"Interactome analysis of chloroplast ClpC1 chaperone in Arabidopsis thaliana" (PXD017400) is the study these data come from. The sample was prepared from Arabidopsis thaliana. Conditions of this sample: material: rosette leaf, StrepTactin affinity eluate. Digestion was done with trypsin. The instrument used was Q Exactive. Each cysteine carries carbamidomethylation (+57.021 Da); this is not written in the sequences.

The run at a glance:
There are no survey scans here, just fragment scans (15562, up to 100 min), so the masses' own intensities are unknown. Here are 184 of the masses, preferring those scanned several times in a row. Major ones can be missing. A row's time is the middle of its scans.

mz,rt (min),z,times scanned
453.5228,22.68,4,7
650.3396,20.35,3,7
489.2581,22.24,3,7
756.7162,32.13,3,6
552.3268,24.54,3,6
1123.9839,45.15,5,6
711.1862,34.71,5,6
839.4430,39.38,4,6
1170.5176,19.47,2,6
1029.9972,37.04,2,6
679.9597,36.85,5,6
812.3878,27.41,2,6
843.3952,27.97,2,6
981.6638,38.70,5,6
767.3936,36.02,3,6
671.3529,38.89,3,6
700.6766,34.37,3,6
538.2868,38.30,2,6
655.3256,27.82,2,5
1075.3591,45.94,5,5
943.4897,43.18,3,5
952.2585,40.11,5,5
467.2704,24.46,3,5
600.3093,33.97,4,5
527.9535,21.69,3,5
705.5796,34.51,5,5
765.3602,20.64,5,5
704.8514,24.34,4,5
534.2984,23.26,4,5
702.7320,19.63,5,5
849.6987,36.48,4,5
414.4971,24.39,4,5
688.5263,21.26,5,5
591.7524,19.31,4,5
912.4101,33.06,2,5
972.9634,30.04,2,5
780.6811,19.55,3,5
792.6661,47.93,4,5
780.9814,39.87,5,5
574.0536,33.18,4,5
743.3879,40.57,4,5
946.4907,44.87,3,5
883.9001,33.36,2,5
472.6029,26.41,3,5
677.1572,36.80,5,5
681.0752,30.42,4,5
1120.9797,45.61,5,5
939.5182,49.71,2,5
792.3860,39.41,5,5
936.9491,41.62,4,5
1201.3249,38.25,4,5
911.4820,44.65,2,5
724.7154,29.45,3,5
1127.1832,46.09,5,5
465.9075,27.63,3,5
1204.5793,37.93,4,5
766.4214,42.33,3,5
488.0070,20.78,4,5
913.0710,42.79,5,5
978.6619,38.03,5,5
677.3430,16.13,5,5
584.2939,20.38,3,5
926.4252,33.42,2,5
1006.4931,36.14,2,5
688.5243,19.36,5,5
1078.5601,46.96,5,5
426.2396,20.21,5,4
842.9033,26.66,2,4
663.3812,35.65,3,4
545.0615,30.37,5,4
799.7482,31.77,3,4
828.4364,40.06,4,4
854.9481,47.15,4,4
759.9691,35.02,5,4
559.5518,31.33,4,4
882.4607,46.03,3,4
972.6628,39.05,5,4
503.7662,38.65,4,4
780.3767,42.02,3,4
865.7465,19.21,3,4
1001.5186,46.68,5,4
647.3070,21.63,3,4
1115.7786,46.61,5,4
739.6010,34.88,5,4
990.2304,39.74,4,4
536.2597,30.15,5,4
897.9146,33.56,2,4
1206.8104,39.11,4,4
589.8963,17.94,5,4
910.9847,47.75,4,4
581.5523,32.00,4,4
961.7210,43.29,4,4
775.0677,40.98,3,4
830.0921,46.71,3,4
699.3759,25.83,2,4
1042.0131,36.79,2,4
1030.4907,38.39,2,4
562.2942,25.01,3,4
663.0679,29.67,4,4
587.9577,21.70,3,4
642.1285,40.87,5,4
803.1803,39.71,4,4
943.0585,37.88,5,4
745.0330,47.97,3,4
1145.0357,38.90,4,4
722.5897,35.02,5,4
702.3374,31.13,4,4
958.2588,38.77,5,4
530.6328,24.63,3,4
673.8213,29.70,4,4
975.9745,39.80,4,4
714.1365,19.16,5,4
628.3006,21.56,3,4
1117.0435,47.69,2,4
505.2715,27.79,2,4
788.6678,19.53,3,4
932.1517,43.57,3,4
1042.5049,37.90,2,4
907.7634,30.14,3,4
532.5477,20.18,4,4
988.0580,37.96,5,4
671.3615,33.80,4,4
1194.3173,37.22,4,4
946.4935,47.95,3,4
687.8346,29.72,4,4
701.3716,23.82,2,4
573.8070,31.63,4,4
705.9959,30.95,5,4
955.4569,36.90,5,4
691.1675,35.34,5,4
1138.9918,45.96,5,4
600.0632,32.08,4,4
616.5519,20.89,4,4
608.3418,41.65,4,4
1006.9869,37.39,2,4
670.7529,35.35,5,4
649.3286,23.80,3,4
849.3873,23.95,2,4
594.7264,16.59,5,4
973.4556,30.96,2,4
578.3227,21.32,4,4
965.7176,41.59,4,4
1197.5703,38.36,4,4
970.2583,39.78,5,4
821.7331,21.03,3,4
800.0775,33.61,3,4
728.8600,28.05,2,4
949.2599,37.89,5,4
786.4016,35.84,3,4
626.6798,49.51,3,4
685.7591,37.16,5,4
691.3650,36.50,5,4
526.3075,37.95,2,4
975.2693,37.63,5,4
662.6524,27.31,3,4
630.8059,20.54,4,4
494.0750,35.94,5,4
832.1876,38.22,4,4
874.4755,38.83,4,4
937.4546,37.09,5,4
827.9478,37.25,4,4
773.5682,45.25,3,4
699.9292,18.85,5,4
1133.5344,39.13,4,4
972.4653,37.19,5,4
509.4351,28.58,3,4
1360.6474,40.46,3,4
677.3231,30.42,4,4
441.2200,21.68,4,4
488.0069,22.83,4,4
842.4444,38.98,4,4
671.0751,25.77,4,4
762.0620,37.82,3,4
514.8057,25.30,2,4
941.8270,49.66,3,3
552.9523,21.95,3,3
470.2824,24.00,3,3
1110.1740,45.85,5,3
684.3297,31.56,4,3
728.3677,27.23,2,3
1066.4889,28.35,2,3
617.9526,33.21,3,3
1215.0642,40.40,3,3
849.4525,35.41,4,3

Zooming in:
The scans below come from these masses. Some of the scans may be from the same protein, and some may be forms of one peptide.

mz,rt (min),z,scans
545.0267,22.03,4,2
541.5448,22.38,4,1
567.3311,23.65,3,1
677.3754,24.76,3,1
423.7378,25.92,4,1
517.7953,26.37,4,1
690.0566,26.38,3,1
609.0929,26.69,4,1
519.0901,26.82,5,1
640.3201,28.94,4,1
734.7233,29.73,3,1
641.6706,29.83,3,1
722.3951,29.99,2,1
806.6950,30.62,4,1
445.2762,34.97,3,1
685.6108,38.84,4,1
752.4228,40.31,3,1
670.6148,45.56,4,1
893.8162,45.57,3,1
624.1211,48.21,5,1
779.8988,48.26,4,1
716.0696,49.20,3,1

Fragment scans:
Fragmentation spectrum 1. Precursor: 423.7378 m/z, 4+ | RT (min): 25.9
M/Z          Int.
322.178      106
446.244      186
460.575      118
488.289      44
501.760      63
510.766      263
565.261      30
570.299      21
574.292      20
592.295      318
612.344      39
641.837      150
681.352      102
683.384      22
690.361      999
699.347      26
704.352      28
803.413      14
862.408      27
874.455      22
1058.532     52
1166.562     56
Suggested sequence: LAKPVYEAVRNEFR (90%)
Protein: Eukaryotic aspartyl protease family protein (MOJ9.20, F4K5B9)
Labelled peaks:
446.244: y7++
510.766: y8++ +E
592.295: y9++ +Y
641.837: y10++ +V
690.361: y11++ +P
460.575: y11+++
704.352: y5-NH3
803.413: y6-NH3
874.455: y7-NH3
501.760: y8-H2O++
1166.562: y9-NH3
681.352: y11-H2O++
612.344: b11-H2O++
488.289: int(KPVY)

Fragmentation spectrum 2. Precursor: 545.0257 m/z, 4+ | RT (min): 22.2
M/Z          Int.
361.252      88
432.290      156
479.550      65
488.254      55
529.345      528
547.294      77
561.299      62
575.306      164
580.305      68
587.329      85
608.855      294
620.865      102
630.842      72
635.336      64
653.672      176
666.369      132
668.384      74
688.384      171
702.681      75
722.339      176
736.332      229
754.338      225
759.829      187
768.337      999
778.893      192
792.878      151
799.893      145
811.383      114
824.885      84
Suggested sequence: AM(ox)NRNNEDYRSPAIPALTK (90%)
Protein: Serine--glyoxylate aminotransferase (AGT1, Q56YA5)
Labelled peaks:
432.290: y4
529.345: y5 +P
608.855: y11++
666.369: y12++ +D
653.672: y17+++
702.681: y18+++ +M(ox)
768.337: b13++
824.885: b14++ +I
778.893: y14-H2O++
759.829: b13-NH3++

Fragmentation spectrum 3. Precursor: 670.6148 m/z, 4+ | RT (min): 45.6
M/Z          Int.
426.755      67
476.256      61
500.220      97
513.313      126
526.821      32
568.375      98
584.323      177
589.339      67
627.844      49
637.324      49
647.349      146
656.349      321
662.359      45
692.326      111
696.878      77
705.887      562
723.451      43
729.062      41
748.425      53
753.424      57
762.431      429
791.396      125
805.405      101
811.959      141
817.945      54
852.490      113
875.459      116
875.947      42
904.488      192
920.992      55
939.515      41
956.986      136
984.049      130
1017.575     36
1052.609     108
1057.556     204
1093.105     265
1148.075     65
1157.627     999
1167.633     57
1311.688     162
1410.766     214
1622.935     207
Suggested sequence: LRKDPLESIDSGVLVSEKFAEIFS (99%)
Protein: Magnesium-chelatase subunit ChlI-1, chloroplastic (CHLI1, P16127)
Labelled peaks:
513.313: b4
723.451: b6 +PL
852.490: b7 +E
426.755: b7++
939.515: b8 +S
1052.609: b9 +I
1167.633: b10 +D
584.323: b10++
627.844: b11++ +S
1311.688: b12 +G
656.349: b12++
1410.766: b13 +V
705.887: b13++
762.431: b14++ +L
1622.935: b15 +V
811.959: b15++
984.049: b18++ +SEK
1093.105: b20++ +FA
729.062: b20+++
1157.627: b21++ +E
805.405: y15-H2O++
647.349: b12-H2O++
696.878: b13-H2O++
753.424: b14-H2O++

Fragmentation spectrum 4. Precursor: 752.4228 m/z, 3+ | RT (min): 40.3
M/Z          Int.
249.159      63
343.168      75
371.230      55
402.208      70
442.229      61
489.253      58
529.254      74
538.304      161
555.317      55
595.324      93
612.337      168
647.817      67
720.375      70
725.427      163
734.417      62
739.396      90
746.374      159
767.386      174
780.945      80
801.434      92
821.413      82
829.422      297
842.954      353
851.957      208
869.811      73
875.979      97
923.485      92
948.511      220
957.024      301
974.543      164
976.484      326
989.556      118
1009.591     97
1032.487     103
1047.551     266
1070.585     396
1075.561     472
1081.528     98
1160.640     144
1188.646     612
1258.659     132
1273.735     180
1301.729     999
Suggested sequence: ISRGDGGSVFVLIKEGSPLLNP (90%)
Protein: Probable plastid-lipid-associated protein 2, chloroplastic (PAP2, O49629)
Labelled peaks:
829.422: b9
976.484: b10 +F
1075.561: b11 +V
1188.646: b12 +L
1301.729: b13 +I
851.957: b17++
957.024: b19++ +PL
1070.585: b21++ +LN
842.954: b17-H2O++
948.511: b19-NH3++
1160.640: a12
1273.735: a13
371.230: int(IKE)

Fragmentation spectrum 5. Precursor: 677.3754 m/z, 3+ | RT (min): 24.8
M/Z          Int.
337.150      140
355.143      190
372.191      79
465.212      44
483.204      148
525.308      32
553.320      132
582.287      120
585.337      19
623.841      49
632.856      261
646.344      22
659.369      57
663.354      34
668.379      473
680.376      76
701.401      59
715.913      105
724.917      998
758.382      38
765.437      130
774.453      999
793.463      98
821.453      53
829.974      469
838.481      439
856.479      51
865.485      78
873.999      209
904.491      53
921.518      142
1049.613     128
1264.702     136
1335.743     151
Suggested sequence: (pyro)-QATAQVLASQKQLQNKYK (99%)
Protein: Membrane-associated protein VIPP1, chloroplastic (VIPP1, O80796)
Labelled peaks:
680.376: y5
793.463: y6 +L
921.518: y7 +Q
1049.613: y8 +K
525.308: y8++
1264.702: y10 +SQ
632.856: y10++
1335.743: y11 +A
668.379: y11++
724.917: y12++ +L
774.453: y13++ +V
838.481: y14++ +Q
873.999: y15++ +A
582.287: b6
663.354: y5-NH3
904.491: y7-NH3
659.369: y11-H2O++
715.913: y12-H2O++
829.974: y14-NH3++
865.485: y15-NH3++
337.150: b4-H2O
465.212: b5-H2O
372.191: int(ATAQ)

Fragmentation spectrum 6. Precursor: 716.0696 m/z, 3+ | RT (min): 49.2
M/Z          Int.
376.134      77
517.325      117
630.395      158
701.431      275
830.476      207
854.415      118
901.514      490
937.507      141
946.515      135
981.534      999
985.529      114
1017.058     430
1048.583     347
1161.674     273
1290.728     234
Suggested sequence: IAASNASLKELFAEALRLTGA (90%)
Protein: Inositol-phosphate phosphatase (VTC4, Q9M8S8)
Labelled peaks:
630.395: y6
701.431: y7 +A
830.476: y8 +E
901.514: y9 +A
1048.583: y10 +F
1161.674: y11 +L
981.534: y19++
1017.058: y20++ +A
985.529: b10
937.507: y18-NH3++

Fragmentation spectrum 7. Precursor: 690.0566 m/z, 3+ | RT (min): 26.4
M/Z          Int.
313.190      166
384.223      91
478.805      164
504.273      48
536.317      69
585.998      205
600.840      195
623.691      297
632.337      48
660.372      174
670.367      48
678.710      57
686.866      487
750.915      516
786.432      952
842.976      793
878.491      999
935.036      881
Suggested sequence: AQLALAKGDEDLAREALKR (99%)
Protein: Membrane-associated protein VIPP1, chloroplastic (VIPP1, O80796)
Labelled peaks:
478.805: y8++
536.317: y9++ +D
600.840: y10++ +E
686.866: y12++ +GD
750.915: y13++ +K
786.432: y14++ +A
842.976: y15++ +L
878.491: y16++ +A
585.998: y16+++
935.036: y17++ +L
623.691: y17+++
313.190: b3 +AQL
384.223: b4 +A

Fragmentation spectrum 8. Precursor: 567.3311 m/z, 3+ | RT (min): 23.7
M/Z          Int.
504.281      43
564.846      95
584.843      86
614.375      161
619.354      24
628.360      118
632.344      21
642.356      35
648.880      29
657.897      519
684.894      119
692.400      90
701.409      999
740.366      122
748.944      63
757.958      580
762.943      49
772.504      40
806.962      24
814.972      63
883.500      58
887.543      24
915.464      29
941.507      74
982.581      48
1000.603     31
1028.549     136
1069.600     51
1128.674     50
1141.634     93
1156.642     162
Suggested sequence: ANLSSVQIDRELKVK (99%)
Protein: Magnesium-chelatase subunit ChlI-1, chloroplastic (CHLI1, P16127)
Labelled peaks:
772.504: y6
887.543: y7 +D
1000.603: y8 +I
1128.674: y9 +Q
564.846: y9++
614.375: y10++ +V
657.897: y11++ +S
701.409: y12++ +S
757.958: y13++ +L
814.972: y14++ +N
648.880: y11-H2O++
692.400: y12-H2O++
748.944: y13-H2O++

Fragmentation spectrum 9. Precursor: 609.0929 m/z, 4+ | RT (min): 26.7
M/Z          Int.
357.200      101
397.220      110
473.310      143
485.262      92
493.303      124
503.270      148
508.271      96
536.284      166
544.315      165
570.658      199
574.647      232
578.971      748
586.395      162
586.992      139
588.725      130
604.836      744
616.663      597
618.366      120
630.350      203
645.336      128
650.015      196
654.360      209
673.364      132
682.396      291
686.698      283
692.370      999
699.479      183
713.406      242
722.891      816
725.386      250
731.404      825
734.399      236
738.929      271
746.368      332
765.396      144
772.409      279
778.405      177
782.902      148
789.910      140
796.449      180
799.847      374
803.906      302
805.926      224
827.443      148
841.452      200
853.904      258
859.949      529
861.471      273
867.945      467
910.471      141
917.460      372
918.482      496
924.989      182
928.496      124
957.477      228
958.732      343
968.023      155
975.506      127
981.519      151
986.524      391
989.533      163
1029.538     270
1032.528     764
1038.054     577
Suggested sequence: KLKEVDEDIQRHNELLNVIK (99%)
Protein: Uncharacterized protein (At1g36320, A0A654EH73)
Labelled peaks:
473.310: y4
586.395: y5 +L
699.479: y6 +L
618.366: y10++
682.396: y11++ +Q
738.929: y12++ +I
796.449: y13++ +D
918.482: y15++ +DE
968.023: y16++ +V
1032.528: y17++ +E
731.404: y18+++ +K
713.406: b6
957.477: b8 +ED
867.945: b14++
578.971: b14+++
616.663: b15+++ +L
654.360: b16+++ +L
1038.054: b17++ +N
692.370: b17+++
725.386: b18+++ +V
1029.538: b17-NH3++
604.836: parent-NH3++++

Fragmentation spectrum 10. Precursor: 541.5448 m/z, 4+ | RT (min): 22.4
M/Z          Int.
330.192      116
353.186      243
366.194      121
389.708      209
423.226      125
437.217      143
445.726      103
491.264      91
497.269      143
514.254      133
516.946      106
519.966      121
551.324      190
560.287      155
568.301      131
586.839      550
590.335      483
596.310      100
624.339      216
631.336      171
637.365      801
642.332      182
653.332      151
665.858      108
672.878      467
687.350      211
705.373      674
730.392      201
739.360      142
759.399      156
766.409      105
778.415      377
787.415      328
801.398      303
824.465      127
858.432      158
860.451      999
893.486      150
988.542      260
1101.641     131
Suggested sequence: RKSFADNATALKTQLDQQK (99%)
Protein: Membrane-associated protein VIPP1, chloroplastic (VIPP1, O80796)
Labelled peaks:
631.336: y5
759.399: y6 +Q
860.451: y7 +T
988.542: y8 +K
330.192: y8+++
1101.641: y9 +L
551.324: y9++
586.839: y10++ +A
637.365: y11++ +T
672.878: y12++ +A
787.415: y14++ +DN
590.335: b5
705.373: b6 +D
353.186: b6++
445.726: b8++ +NA
778.415: y14-H2O++
687.350: b6-H2O
801.398: b7-H2O
437.217: b8-NH3++

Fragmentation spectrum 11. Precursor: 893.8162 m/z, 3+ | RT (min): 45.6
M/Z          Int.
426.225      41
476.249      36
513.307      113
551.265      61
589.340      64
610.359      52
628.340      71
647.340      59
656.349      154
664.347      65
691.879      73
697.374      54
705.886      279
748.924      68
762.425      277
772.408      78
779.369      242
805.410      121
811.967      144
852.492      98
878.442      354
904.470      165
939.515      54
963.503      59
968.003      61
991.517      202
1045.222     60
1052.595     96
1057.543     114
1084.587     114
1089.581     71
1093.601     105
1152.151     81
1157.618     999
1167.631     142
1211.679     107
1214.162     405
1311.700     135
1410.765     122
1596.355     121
The same neutral mass as scan 3, in a different charge state and at about the same time. The peaks in common include scan 3's b10, b12, b12++, b13, b13++, b14++, b15++ and b21++.
Suggested sequence: LRKDPLESIDSGVLVSEKFAEIFS (99%)
Protein: Magnesium-chelatase subunit ChlI-1, chloroplastic (CHLI1, P16127)
Labelled peaks:
513.307: b4
610.359: b5 +P
852.492: b7 +LE
939.515: b8 +S
1052.595: b9 +I
1167.631: b10 +D
1311.700: b12 +SG
656.349: b12++
1410.765: b13 +V
705.886: b13++
762.425: b14++ +L
811.967: b15++ +V
1157.618: b21++
1214.162: b22++ +I
805.410: y15-H2O++
647.340: b12-H2O++
697.374: b13-NH3++
1084.587: b20-NH3++
476.249: int(EKFA)

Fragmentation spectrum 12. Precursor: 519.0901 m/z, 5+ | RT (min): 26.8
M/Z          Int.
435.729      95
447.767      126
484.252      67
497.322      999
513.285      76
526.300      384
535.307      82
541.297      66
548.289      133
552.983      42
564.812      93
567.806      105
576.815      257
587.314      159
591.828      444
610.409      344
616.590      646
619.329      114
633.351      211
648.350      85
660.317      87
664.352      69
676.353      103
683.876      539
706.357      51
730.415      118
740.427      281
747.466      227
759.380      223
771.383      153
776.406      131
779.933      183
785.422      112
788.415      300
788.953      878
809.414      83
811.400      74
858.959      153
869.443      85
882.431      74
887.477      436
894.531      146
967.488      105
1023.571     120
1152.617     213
Suggested sequence: GAVYREPNKPLTIEEFHIPRPK (99%)
Protein: GroES-like zinc-binding alcohol dehydrogenase family protein (HER2, F4KAS6)
Labelled peaks:
497.322: y4
610.409: y5 +I
747.466: y6 +H
894.531: y7 +F
447.767: y7++
1023.571: y8 +E
1152.617: y9 +E
576.815: y9++
633.351: y10++ +I
683.876: y11++ +T
740.427: y12++ +L
788.953: y13++ +P
526.300: y13+++
676.353: b6
567.806: y9-H2O++
779.933: y13-H2O++
869.443: b8-H2O
548.289: b10-NH3++
776.406: b14-NH3++
648.350: a6

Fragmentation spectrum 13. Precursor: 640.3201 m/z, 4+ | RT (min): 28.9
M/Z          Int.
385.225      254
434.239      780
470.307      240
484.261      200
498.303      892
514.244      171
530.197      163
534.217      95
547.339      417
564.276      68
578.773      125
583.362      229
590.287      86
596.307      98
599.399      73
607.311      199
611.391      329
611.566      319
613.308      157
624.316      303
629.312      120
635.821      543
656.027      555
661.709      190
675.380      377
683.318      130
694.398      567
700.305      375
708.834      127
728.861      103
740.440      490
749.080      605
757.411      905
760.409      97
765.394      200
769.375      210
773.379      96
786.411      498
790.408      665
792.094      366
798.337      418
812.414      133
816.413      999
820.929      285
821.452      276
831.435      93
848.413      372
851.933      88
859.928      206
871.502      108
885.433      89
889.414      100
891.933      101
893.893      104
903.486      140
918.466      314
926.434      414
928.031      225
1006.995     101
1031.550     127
Suggested sequence: DFRDTYKTEQDKLQDQISTAR (99%)
Protein: Magnesium-chelatase subunit ChlI-1, chloroplastic (CHLI1, P16127)
Labelled peaks:
434.239: y4
675.380: y6 +QI
790.408: y7 +D
918.466: y8 +Q
1031.550: y9 +L
611.566: y20++++
798.337: b6
926.434: b7 +K
514.244: b8++ +T
578.773: b9++ +E
700.305: b11++ +QD
590.287: b14+++ +KLQ
773.379: y7-NH3
635.821: parent-H2O++++

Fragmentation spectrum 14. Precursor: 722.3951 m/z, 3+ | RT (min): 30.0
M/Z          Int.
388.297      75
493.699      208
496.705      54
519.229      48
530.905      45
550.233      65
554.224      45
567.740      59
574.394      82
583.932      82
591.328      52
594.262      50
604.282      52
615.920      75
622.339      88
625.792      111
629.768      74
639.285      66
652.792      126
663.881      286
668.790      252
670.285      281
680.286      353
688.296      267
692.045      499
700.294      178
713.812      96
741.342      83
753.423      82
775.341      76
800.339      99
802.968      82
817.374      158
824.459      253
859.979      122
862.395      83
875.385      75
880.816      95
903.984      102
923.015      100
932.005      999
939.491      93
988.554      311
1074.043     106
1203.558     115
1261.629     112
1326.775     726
Suggested sequence: TSLGSASYAPEKDALVWKIK with an M+1 precursor (90%)
Protein: AP-1 complex subunit mu-2 (AP1M2, O22715)
Labelled peaks:
388.297: y3 +KIK
1326.775: y11
663.881: y11++
824.459: y14++ +SYA
859.979: y15++ +A
932.005: y17++ +GS
988.554: y18++ +L
604.282: b7
923.015: y17-H2O++

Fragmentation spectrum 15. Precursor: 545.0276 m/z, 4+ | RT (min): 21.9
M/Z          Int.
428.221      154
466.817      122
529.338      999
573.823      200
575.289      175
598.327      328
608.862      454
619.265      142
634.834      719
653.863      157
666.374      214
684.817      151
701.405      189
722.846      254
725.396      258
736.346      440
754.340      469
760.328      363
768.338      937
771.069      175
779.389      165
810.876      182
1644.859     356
The same precursor as scan 2 and at about the same time. Recurring here: scan 2's b13++, y5, y11++ and y12++.
Suggested sequence: AM(ox)NRNNEDYRSPAIPALTK (60%)
Protein: Serine--glyoxylate aminotransferase (AGT1, Q56YA5), if the peptide is right
Labelled peaks:
529.338: y5
608.862: y11++
666.374: y12++ +D
768.338: b13++
779.389: y14-NH3++

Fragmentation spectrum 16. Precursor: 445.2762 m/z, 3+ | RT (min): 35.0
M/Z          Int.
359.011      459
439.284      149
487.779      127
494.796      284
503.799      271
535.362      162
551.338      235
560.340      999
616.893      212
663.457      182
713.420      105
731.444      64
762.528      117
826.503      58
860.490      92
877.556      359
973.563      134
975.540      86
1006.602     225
Suggested sequence: TLLEDVKKIFK (99%)
Protein: Serine--glyoxylate aminotransferase (AGT1, Q56YA5)
Labelled peaks:
535.362: y4
663.457: y5 +K
762.528: y6 +V
877.556: y7 +D
439.284: y7++
1006.602: y8 +E
503.799: y8++
560.340: y9++ +L
616.893: y10++ +L
494.796: y8-H2O++
551.338: y9-H2O++

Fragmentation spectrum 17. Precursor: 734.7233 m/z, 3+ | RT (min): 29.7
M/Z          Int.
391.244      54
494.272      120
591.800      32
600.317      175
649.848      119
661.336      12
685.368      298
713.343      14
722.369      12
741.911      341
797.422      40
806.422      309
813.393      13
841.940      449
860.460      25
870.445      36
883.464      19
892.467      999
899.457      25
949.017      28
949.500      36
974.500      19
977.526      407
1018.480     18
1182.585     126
Suggested sequence: FTGITAELAVPDSTRGAPAATR (90%)
Protein: DEAD-box ATP-dependent RNA helicase 38 (RH38, Q93ZG7)
Labelled peaks:
494.272: y10++
600.317: y12++ +PD
649.848: y13++ +V
685.368: y14++ +A
741.911: y15++ +L
806.422: y16++ +E
841.940: y17++ +A
892.467: y18++ +T
949.017: y19++ +I
977.526: y20++ +G
883.464: y9-NH3
1182.585: y12-NH3
591.800: y12-NH3++
797.422: y16-H2O++

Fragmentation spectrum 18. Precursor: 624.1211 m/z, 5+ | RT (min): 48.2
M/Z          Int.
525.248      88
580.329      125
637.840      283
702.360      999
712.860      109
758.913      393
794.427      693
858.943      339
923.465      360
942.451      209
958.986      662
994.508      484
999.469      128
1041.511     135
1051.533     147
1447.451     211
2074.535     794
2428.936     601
Suggested sequence: ATDTGEIGSALLAAEEAIEDVEETERLKR (90%)
Protein: Probable plastid-lipid-associated protein 2, chloroplastic (PAP2, O49629)
Labelled peaks:
580.329: y9++
637.840: y10++ +D
702.360: y11++ +E
758.913: y12++ +I
794.427: y13++ +A
858.943: y14++ +E
923.465: y15++ +E
958.986: y16++ +A
994.508: y17++ +A

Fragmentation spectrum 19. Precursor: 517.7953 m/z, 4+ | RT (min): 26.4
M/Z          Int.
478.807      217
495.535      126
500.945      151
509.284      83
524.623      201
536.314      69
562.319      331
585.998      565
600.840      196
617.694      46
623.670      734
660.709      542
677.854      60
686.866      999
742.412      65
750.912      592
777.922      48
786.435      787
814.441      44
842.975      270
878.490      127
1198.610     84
The same neutral mass as scan 7, in a different charge state and at about the same time. Recurring here: that scan's y9++, y10++, y12++, y13++, y14++, y15++, y16++ and y16+++.
Suggested sequence: AQLALAKGDEDLAREALKR (90%)
Protein: Membrane-associated protein VIPP1, chloroplastic (VIPP1, O80796)
Labelled peaks:
478.807: y8++
536.314: y9++ +D
600.840: y10++ +E
686.866: y12++ +GD
750.912: y13++ +K
500.945: y13+++
786.435: y14++ +A
524.623: y14+++
842.975: y15++ +L
562.319: y15+++
878.490: y16++ +A
585.998: y16+++
677.854: y12-H2O++
777.922: y14-NH3++

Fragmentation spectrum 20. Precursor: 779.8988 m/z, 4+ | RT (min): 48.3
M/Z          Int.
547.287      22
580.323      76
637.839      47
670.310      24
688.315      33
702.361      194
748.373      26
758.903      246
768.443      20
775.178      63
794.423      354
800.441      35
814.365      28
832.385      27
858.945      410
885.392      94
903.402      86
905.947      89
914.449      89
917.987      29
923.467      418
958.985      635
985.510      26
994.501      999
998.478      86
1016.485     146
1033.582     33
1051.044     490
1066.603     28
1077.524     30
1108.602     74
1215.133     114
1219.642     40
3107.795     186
The same neutral mass as scan 18, at another charge and at about the same time. Shared peaks include scan 18's y10++, y11++, y12++, y13++, y14++, y15++, y16++ and y17++.
Suggested sequence: ATDTGEIGSALLAAEEAIEDVEETERLKR (90%)
Protein: Probable plastid-lipid-associated protein 2, chloroplastic (PAP2, O49629)
Labelled peaks:
580.323: y9++
637.839: y10++ +D
702.361: y11++ +E
758.903: y12++ +I
794.423: y13++ +A
858.945: y14++ +E
923.467: y15++ +E
958.985: y16++ +A
994.501: y17++ +A
1051.044: y18++ +L
1215.133: y22++
688.315: b7
903.402: b10 +GSA
1016.485: b11 +L
914.449: y15-H2O++
670.310: b7-H2O
814.365: b9-H2O
885.392: b10-H2O
998.478: b11-H2O

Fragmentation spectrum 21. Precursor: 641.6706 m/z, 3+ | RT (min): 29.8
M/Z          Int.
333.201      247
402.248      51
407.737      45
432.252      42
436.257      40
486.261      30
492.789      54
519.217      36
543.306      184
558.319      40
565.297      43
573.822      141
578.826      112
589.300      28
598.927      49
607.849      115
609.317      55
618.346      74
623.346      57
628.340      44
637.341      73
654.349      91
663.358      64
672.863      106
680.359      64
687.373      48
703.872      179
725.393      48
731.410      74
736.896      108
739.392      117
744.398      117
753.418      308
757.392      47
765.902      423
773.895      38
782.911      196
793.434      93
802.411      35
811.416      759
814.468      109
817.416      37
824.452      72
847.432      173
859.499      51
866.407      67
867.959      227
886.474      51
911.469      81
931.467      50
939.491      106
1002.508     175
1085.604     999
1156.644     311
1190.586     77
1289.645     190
Suggested sequence: TSLGSASYAPEKDALVWK (99%)
Protein: AP-1 complex subunit mu-2 (AP1M2, O22715)
Labelled peaks:
731.410: y6
859.499: y7 +K
1085.604: y9 +PE
543.306: y9++
1156.644: y10 +A
578.826: y10++
703.872: y12++ +SY
739.392: y13++ +A
782.911: y14++ +S
811.416: y15++ +G
867.959: y16++ +L
911.469: y17++ +S
486.261: y8-NH3++
773.895: y14-H2O++
802.411: y15-H2O++
654.349: int(PEKDAL)

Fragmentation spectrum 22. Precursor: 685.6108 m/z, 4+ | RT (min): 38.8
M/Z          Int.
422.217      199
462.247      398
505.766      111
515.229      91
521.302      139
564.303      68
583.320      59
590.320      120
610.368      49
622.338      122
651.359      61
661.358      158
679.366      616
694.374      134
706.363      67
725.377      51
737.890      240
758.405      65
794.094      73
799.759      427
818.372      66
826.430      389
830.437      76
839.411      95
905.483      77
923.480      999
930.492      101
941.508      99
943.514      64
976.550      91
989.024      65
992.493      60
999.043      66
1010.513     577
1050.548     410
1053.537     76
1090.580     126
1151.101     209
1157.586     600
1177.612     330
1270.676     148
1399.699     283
Suggested sequence: NLDPSISDEKLKEIFSPFGTVTSSK (99%)
Protein: Polyadenylate-binding protein 2 (PAB2, P42731)
Labelled peaks:
422.217: y4
521.302: y5 +V
622.338: y6 +T
679.366: y7 +G
826.430: y8 +F
923.480: y9 +P
462.247: y9++
1010.513: y10 +S
505.766: y10++
1157.586: y11 +F
1270.676: y12 +I
1399.699: y13 +E
1050.548: y19++
799.759: y22+++ +PSI
661.358: y7-H2O
905.483: y9-H2O
992.493: y10-H2O
1151.101: b21-NH3++

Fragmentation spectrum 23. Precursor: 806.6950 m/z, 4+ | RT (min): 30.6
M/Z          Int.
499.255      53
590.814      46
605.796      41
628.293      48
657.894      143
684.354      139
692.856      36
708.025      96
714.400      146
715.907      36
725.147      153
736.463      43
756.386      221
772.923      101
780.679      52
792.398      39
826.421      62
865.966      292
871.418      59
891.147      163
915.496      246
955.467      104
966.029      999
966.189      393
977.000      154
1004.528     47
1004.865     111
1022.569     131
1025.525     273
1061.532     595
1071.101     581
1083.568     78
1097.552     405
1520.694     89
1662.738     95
Suggested sequence: LVDPKTGDEKPITVSVDDGIRPTTTLASLGK (90%)
Protein: 3-ketoacyl-CoA thiolase 2, peroxisomal (PED1, Q56WD9)
Labelled peaks:
657.894: y13++
772.923: y15++ +DD
865.966: y17++ +SV
915.496: y18++ +V
966.029: y19++ +T
1022.569: y20++ +I
1071.101: y21++ +P
714.400: y21+++
891.147: y26+++
966.189: y28+++ +PK
1004.528: y29+++ +D
826.421: b8
955.467: b9 +E
1083.568: b10 +K
590.814: b11++ +P
499.255: int(PKTGD)
628.293: int(PKTGDE)
1004.865: y29+++ isotope

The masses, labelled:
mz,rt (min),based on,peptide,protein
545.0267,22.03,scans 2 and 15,AM(ox)NRNNEDYRSPAIPALTK,AGT1
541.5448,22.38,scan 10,RKSFADNATALKTQLDQQK,VIPP1
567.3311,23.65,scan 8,ANLSSVQIDRELKVK,CHLI1
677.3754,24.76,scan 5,(pyro)-QATAQVLASQKQLQNKYK,VIPP1
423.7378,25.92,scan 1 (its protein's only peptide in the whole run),LAKPVYEAVRNEFR,MOJ9.20 (rests on one peptide)
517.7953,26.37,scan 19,AQLALAKGDEDLAREALKR,VIPP1
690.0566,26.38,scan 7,AQLALAKGDEDLAREALKR,VIPP1
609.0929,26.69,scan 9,KLKEVDEDIQRHNELLNVIK,Uncharacterized protein (A0A654EH73)
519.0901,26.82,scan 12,GAVYREPNKPLTIEEFHIPRPK,HER2
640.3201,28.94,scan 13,DFRDTYKTEQDKLQDQISTAR,CHLI1
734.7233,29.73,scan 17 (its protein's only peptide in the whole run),FTGITAELAVPDSTRGAPAATR,RH38 (rests on one peptide)
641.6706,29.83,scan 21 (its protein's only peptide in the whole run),TSLGSASYAPEKDALVWK,AP1M2 (rests on one peptide)
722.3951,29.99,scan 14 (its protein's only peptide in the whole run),TSLGSASYAPEKDALVWKIK with an M+1 precursor,AP1M2 (rests on one peptide)
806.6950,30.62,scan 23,LVDPKTGDEKPITVSVDDGIRPTTTLASLGK,PED1
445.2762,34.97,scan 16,TLLEDVKKIFK,AGT1
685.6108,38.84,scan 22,NLDPSISDEKLKEIFSPFGTVTSSK,PAB2
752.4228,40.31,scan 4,ISRGDGGSVFVLIKEGSPLLNP,PAP2
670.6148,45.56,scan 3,LRKDPLESIDSGVLVSEKFAEIFS,CHLI1
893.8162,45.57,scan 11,LRKDPLESIDSGVLVSEKFAEIFS,CHLI1
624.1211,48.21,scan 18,ATDTGEIGSALLAAEEAIEDVEETERLKR,PAP2
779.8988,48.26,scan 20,ATDTGEIGSALLAAEEAIEDVEETERLKR,PAP2
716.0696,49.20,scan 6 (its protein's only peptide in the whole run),IAASNASLKELFAEALRLTGA,VTC4 (rests on one peptide)

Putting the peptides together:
- Scans 2 and 16: 2 peptides of Serine--glyoxylate aminotransferase (AGT1, Q56YA5). These scans cover residues 27-56 of its 401 residues. Scan 15 may belong here too.
- Scans 3, 8, 11 and 13: 3 peptides of Magnesium-chelatase subunit ChlI-1, chloroplastic (CHLI1, P16127). These scans cover residues 314-349 and 401-424 of its 424 residues.
- Scans 4, 18 and 20: 2 peptides of Probable plastid-lipid-associated protein 2, chloroplastic (PAP2, O49629). These scans cover residues 60-88 and 289-310 of its 310 residues.
- Scans 5, 7, 10 and 19: 3 peptides of Membrane-associated protein VIPP1, chloroplastic (VIPP1, O80796). These scans cover residues 116-133 and 146-183 of its 330 residues.
- Scans 14 and 21: 2 peptides of AP-1 complex subunit mu-2 (AP1M2, O22715). These scans cover residues 330-349 of its 428 residues.